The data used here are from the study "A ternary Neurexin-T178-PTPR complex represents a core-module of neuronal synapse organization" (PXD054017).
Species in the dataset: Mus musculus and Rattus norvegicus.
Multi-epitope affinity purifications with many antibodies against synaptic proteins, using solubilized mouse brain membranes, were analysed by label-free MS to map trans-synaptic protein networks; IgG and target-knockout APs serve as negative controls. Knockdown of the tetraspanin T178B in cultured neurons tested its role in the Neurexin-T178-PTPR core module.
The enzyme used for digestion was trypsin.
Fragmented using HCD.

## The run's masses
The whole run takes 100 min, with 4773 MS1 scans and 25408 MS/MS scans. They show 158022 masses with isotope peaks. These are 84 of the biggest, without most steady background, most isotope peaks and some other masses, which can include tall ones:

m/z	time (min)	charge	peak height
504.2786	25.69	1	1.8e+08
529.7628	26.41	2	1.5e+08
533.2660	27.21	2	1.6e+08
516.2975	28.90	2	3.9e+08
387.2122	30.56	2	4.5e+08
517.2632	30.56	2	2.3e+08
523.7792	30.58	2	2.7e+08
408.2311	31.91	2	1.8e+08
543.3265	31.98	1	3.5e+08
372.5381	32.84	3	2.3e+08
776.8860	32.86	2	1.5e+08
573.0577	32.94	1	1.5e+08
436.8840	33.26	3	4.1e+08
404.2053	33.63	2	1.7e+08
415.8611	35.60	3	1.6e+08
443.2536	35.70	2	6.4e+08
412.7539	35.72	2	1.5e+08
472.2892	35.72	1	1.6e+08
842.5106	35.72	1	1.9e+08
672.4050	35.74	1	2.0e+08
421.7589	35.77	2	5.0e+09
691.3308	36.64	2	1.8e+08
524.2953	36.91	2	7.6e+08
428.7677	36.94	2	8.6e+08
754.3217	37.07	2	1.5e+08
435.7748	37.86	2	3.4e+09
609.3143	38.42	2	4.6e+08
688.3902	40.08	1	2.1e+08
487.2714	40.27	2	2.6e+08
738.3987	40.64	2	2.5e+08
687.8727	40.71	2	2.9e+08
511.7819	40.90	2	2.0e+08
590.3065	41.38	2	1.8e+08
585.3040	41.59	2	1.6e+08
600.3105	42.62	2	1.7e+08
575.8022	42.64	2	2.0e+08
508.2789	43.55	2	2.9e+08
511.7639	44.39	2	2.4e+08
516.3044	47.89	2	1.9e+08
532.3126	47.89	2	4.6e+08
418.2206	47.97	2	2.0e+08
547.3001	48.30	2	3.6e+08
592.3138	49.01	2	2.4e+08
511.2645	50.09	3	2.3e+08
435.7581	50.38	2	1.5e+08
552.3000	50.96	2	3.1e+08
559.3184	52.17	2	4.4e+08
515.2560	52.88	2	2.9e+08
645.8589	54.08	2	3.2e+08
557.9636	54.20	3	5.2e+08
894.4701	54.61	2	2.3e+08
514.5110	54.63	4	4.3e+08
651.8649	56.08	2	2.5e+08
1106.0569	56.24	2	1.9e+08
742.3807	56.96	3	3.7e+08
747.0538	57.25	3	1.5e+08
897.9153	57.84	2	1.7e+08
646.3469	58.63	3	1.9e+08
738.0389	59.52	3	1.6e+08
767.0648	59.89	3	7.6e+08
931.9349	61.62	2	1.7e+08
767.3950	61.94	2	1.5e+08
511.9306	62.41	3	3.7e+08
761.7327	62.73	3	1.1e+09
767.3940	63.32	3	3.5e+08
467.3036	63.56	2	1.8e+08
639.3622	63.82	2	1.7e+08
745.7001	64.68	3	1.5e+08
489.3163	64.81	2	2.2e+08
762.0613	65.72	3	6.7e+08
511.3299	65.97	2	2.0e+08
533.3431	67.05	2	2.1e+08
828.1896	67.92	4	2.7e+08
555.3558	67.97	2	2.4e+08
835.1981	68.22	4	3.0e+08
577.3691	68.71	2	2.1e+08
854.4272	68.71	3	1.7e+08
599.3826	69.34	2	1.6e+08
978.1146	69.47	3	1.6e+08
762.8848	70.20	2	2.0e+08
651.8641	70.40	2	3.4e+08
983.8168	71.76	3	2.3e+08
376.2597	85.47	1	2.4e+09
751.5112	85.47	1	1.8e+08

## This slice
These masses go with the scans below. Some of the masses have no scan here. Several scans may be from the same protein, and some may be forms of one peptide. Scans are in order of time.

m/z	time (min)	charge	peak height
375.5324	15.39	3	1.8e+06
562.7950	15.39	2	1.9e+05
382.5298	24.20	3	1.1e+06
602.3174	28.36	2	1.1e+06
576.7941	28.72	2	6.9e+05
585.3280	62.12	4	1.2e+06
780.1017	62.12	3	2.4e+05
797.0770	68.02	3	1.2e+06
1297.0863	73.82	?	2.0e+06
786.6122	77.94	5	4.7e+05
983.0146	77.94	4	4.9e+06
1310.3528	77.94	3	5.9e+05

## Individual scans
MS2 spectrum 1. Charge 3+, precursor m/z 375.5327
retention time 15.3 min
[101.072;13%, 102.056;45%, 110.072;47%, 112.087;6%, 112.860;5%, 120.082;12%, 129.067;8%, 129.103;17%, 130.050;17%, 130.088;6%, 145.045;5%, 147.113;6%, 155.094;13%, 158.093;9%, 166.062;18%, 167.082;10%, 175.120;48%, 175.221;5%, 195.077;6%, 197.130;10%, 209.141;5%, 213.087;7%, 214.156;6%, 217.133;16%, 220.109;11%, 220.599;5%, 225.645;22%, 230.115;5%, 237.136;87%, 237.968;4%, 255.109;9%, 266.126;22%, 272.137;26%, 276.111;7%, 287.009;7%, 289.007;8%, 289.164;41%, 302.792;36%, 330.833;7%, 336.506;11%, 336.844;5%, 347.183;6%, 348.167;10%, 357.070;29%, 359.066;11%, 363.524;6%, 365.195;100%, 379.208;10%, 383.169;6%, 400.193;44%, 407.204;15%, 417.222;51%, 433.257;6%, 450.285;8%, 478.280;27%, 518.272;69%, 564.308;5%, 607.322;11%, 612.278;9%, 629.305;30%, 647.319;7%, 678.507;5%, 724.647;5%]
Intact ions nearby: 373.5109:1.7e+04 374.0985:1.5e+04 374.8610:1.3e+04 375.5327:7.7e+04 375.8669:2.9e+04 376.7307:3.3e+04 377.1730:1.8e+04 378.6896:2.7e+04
First choice: VHQLETQNR (0.99)
Annotated peaks:
101.072: imm Q
102.056: imm E
110.072: imm H
112.087: imm R-NH3
158.093: y_1-NH3
175.120: y_1
209.141: a_2
230.115: int TQ
237.136: b_2
266.126: int HQ
272.137: y_2-NH3
289.164: y_2
347.183: b_3-H2O
348.167: b_3-NH3
365.195: b_3
379.208: int HQL
400.193: y_3-NH3
417.222: y_3
450.285: a_4
478.280: b_4
518.272: y_4
607.322: b_5
629.305: y_5-H2O
647.319: y_5

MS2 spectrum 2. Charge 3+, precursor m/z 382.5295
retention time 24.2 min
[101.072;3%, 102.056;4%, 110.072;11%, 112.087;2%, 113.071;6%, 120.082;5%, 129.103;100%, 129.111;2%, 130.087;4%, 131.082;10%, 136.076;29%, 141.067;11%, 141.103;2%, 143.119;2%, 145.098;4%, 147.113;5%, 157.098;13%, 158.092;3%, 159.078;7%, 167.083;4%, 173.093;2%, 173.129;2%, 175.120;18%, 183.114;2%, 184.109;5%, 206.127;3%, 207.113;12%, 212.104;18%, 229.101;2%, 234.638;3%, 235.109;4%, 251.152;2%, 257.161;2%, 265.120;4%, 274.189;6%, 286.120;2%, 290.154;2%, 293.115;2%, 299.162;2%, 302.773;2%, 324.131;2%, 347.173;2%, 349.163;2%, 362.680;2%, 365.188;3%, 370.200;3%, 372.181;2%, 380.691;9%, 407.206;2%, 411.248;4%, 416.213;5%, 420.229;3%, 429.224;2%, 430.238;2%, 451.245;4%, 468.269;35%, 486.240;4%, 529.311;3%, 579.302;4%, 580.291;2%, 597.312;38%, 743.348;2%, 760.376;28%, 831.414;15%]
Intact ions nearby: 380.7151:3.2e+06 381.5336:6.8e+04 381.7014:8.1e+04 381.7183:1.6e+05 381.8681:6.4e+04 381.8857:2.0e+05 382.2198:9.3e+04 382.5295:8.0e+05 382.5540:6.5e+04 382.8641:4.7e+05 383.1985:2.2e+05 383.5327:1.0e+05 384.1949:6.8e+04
First choice: GVGTAYEGHVR (0.99)
Annotated peaks:
102.056: imm E
110.072: imm H
112.087: imm R-NH3
129.103: a_2
131.082: int GT-CO
136.076: imm Y
141.067: int GT-H2O
145.098: int TA-CO
157.098: b_2
158.092: y_1-NH3
159.078: int GT
173.093: int TA
175.120: y_1
206.127: y_3²⁺
207.113: int AY-CO
234.638: y_4²⁺
235.109: int AY
257.161: y_2-NH3
265.120: int YE-CO
274.189: y_2
290.154: y_5-H2O²⁺
293.115: int YE
299.162: y_5²⁺
324.131: int EGH
372.181: y_6-NH3²⁺
380.691: y_6²⁺
407.206: y_7-H2O²⁺
411.248: y_3
416.213: y_7²⁺
451.245: y_4-NH3
468.269: y_4
579.302: y_5-H2O
580.291: y_5-NH3
597.312: y_5
743.348: y_6-NH3
760.376: y_6
831.414: y_7

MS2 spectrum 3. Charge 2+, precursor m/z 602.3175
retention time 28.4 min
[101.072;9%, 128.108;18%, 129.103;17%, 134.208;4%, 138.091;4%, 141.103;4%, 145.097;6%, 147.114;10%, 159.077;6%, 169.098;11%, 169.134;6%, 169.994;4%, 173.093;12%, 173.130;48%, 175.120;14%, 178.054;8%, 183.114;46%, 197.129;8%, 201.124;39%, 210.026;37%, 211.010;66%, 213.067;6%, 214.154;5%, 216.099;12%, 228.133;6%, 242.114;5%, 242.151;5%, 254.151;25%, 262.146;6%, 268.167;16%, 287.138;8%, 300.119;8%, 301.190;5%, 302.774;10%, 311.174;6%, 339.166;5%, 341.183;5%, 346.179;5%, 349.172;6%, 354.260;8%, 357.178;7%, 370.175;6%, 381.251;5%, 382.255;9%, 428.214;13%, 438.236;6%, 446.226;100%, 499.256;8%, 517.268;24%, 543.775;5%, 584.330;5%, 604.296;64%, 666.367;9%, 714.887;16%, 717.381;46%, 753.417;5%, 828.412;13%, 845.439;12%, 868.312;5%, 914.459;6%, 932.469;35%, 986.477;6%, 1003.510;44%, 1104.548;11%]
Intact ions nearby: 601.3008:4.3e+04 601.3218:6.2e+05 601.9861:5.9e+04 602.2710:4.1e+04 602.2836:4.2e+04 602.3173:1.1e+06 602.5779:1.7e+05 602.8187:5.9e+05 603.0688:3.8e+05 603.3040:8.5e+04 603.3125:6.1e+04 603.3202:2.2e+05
First choice: VTASQLSAPSDK (0.99)
Annotated peaks:
101.072: imm Q
129.103: y_1-H2O
141.103: int AP-CO
145.097: int TA-CO
147.114: y_1
159.077: int AS
169.098: int AP
173.093: int TA
173.130: a_2
183.114: b_2-H2O
201.124: b_2
214.154: int QL-CO
216.099: int SQ
242.151: int QL
254.151: b_3-H2O
287.138: int ASQ
300.119: int PSD
341.183: b_4-H2O
349.172: y_3
428.214: y_4-H2O
446.226: y_4
499.256: y_5-H2O
517.268: y_5
543.775: y_11-H2O²⁺
604.296: y_6
717.381: y_7
828.412: y_8-NH3
845.439: y_8
914.459: y_9-H2O
932.469: y_9
986.477: y_10-NH3
1003.510: y_10
1104.548: y_11

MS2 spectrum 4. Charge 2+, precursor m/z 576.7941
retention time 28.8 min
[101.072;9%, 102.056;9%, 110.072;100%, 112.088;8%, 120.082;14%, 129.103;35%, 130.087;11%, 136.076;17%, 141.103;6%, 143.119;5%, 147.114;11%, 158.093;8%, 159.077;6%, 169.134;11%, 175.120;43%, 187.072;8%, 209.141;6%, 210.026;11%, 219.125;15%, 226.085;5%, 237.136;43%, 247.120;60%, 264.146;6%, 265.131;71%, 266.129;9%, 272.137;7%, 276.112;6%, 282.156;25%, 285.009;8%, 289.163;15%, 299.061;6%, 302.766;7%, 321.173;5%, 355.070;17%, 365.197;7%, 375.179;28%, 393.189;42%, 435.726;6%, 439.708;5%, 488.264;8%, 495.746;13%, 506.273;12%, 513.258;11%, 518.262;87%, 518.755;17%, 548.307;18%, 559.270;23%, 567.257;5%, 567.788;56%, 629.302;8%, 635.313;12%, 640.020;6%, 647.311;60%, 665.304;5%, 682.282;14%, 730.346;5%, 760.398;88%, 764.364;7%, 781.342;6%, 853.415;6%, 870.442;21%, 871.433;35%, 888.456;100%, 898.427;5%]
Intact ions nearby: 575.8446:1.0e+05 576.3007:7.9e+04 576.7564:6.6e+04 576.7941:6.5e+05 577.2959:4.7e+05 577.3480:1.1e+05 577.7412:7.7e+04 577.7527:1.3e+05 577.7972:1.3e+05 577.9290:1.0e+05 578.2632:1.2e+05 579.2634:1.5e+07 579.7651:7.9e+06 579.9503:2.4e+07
Against scan 1, this peptide measures about 28.00 Da heavier. The peaks in common include that scan's y_1, y_2, y_4 and y_5. Shifted by that mass: that scan's b_2 to 265.131, b_3 to 393.189, b_4 to 506.273, b_5 to 635.313.
First choice: [Formyl]-VHQLETQNR (0.90)
Annotated peaks:
101.072: imm Q
102.056: imm E
110.072: imm H
112.088: imm R-NH3
158.093: y_1-NH3
175.120: y_1
237.136: a_2
247.120: b_2-H2O
265.131: b_2
272.137: y_2-NH3
289.163: y_2
365.197: a_3
375.179: b_3-H2O
393.189: b_3
435.726: y_7-H2O²⁺
488.264: b_4-H2O
506.273: b_4
513.258: y_8²⁺
518.262: y_4
567.788: prec-H2O²⁺
629.302: y_5-H2O
635.313: b_5
647.311: y_5
760.398: y_6
870.442: y_7-H2O
871.433: y_7-NH3
888.456: y_7

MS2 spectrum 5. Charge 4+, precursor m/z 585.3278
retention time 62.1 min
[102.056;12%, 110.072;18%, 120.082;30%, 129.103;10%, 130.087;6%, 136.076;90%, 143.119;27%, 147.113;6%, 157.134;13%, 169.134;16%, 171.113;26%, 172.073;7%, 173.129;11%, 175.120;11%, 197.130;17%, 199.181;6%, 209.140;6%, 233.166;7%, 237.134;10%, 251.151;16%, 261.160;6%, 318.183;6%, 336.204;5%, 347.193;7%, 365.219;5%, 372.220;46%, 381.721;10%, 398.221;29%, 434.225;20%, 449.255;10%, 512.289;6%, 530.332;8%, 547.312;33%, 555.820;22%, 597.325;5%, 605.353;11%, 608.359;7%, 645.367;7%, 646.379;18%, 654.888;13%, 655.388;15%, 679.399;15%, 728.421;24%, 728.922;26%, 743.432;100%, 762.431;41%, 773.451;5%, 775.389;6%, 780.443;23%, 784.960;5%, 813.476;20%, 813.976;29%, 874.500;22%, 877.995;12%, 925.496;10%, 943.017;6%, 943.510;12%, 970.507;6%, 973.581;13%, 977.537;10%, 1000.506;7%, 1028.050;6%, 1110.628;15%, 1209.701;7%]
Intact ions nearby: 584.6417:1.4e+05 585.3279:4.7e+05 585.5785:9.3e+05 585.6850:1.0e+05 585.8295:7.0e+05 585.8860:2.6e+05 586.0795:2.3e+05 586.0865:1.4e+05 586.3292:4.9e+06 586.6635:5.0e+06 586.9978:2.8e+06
First choice: VALGNEEGLFVVHVTKDEIIR (0.99)
Annotated peaks:
102.056: imm E
110.072: imm H
120.082: imm F
143.119: a_2
171.113: b_2
175.120: y_1
318.183: int GLF
336.204: int VVH
530.332: y_4
547.312: y_9-NH3²⁺
555.820: y_9²⁺
605.353: y_10²⁺
646.379: y_11-NH3²⁺
654.888: y_11²⁺
655.388: y_11²⁺+i
728.421: y_12²⁺
728.922: y_12²⁺+i
773.451: y_6
784.960: y_13²⁺
813.476: y_14²⁺
813.976: y_14²⁺+i
874.500: y_7
877.995: y_15²⁺
973.581: y_8
1028.050: y_18²⁺
1110.628: y_9
1209.701: y_10

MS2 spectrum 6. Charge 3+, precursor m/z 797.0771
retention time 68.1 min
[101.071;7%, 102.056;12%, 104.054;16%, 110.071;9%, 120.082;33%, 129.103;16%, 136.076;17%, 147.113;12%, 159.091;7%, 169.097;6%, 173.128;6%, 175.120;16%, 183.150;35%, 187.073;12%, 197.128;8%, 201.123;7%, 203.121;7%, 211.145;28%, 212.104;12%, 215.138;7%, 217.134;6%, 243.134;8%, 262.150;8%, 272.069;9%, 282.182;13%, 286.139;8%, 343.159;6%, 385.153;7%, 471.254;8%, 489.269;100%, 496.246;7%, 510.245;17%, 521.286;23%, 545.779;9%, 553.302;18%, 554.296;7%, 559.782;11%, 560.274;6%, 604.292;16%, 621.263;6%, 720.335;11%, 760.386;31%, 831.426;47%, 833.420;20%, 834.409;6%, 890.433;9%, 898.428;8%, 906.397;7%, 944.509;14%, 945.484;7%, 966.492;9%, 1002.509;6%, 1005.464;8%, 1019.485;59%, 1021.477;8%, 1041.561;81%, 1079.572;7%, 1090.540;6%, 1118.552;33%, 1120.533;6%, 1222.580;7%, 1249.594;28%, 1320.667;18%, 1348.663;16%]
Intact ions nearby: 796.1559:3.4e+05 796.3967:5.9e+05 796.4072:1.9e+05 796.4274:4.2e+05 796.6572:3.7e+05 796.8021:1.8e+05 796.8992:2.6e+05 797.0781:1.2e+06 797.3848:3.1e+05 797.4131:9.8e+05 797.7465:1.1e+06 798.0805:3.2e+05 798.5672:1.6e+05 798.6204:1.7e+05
First choice: FSRDDVIGEVMVPLAGVDPSTGK (0.99)
Annotated peaks:
102.056: imm E
104.054: imm M
120.082: imm F
129.103: y_1-H2O
147.113: y_1
183.150: int PL-CO
187.073: int GE
197.128: int VP
211.145: int PL
282.182: int PLA
286.139: int GEV
471.254: y_5-H2O
489.269: y_5
510.245: b_9²⁺
521.286: y_11²⁺
553.302: int PLAGVD
559.782: b_10²⁺
604.292: y_6
621.263: b_5
720.335: b_6
760.386: y_8
831.426: y_9
833.420: b_7
890.433: b_8
944.509: y_10
1019.485: b_9
1041.561: y_11
1118.552: b_10
1249.594: b_11
1320.667: a_12
1348.663: b_12

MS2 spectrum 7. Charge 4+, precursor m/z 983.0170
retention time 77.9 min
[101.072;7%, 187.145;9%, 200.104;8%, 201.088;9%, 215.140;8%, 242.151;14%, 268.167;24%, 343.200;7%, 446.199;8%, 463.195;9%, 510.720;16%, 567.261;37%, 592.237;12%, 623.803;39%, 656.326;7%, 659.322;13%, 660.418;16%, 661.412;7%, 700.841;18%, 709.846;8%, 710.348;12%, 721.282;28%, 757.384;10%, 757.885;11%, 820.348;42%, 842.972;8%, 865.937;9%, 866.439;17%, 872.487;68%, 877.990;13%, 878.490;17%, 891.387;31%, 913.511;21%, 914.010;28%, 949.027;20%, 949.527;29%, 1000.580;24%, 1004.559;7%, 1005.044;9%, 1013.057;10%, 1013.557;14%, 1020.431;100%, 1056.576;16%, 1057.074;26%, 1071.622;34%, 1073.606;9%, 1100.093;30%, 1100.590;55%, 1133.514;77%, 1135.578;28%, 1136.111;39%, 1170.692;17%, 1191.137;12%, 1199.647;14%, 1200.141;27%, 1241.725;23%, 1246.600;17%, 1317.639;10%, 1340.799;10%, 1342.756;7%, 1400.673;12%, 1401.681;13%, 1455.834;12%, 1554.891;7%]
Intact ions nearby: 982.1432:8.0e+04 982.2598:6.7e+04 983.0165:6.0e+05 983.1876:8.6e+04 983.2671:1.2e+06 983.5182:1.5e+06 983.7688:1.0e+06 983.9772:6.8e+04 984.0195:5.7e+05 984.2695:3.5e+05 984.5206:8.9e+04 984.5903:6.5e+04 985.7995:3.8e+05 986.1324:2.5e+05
First choice: [Gln->pyro-Glu]-QVHDEEVAELLATLQASSQAAAEVDVAVAKPDLTSALR (0.99)
Annotated peaks:
101.072: imm Q
187.145: int TL-CO
200.104: int QA
201.088: int AE
215.140: int TL
242.151: int LQ
343.200: int TLQ
446.199: b_8²⁺
463.195: b_4
510.720: b_9²⁺
567.261: b_10²⁺
592.237: b_5
623.803: b_11²⁺
659.322: b_12²⁺
700.841: b_13-H2O²⁺
709.846: b_13²⁺
710.348: b_13²⁺+i
721.282: b_6
757.384: b_14-H2O²⁺
757.885: b_14-H2O²⁺+i
820.348: b_7
865.937: b_16²⁺
866.439: b_16²⁺+i
872.487: y_8
877.990: y_17²⁺
878.490: y_17²⁺+i
891.387: b_8
913.511: y_18²⁺
914.010: y_18²⁺+i
949.027: y_19²⁺
949.527: y_19²⁺+i
1000.580: y_9
1013.057: y_20²⁺
1013.557: y_30³⁺
1020.431: b_9
1056.576: y_21²⁺
1057.074: y_21²⁺+i
1071.622: y_10
1100.093: y_22²⁺
1100.590: y_22²⁺+i
1133.514: b_10
1170.692: y_11
1199.647: y_24²⁺
1200.141: y_24²⁺+i
1241.725: y_12
1246.600: b_11
1317.639: b_12
1340.799: y_13
1400.673: b_13-H2O
1401.681: b_13-H2O+i
1455.834: y_14
1554.891: y_15

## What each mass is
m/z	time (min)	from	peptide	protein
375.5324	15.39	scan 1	VHQLETQNR	Ina
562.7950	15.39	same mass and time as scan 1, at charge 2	VHQLETQNR	Ina
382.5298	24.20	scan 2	GVGTAYEGHVR	Cdc42bpa
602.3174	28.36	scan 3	VTASQLSAPSDK	Cdc42bpa
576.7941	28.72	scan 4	[Formyl]-VHQLETQNR	Ina
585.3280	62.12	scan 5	VALGNEEGLFVVHVTKDEIIR	Cdc42bpa
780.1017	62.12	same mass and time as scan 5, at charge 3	VALGNEEGLFVVHVTKDEIIR	Cdc42bpa
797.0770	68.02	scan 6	FSRDDVIGEVMVPLAGVDPSTGK	Syt11
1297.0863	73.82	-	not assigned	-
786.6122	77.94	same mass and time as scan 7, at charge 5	[Gln->pyro-Glu]-QVHDEEVAELLATLQASSQAAAEVDVAVAKPDLTSALR	Ina
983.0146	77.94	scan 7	[Gln->pyro-Glu]-QVHDEEVAELLATLQASSQAAAEVDVAVAKPDLTSALR	Ina
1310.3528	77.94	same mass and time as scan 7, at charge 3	[Gln->pyro-Glu]-QVHDEEVAELLATLQASSQAAAEVDVAVAKPDLTSALR	Ina

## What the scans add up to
- Scans 1, 4 and 7: 2 peptides of Alpha-internexin (Ina, P23565, Rattus norvegicus). These scans cover residues 112-120 and 229-266 of its 505 residues.
- Scans 2, 3 and 5: 3 peptides of Serine/threonine-protein kinase MRCK alpha (Cdc42bpa, O54874, Rattus norvegicus). These scans cover residues 1080-1090, 1165-1176 and 1241-1261 of its 1732 residues.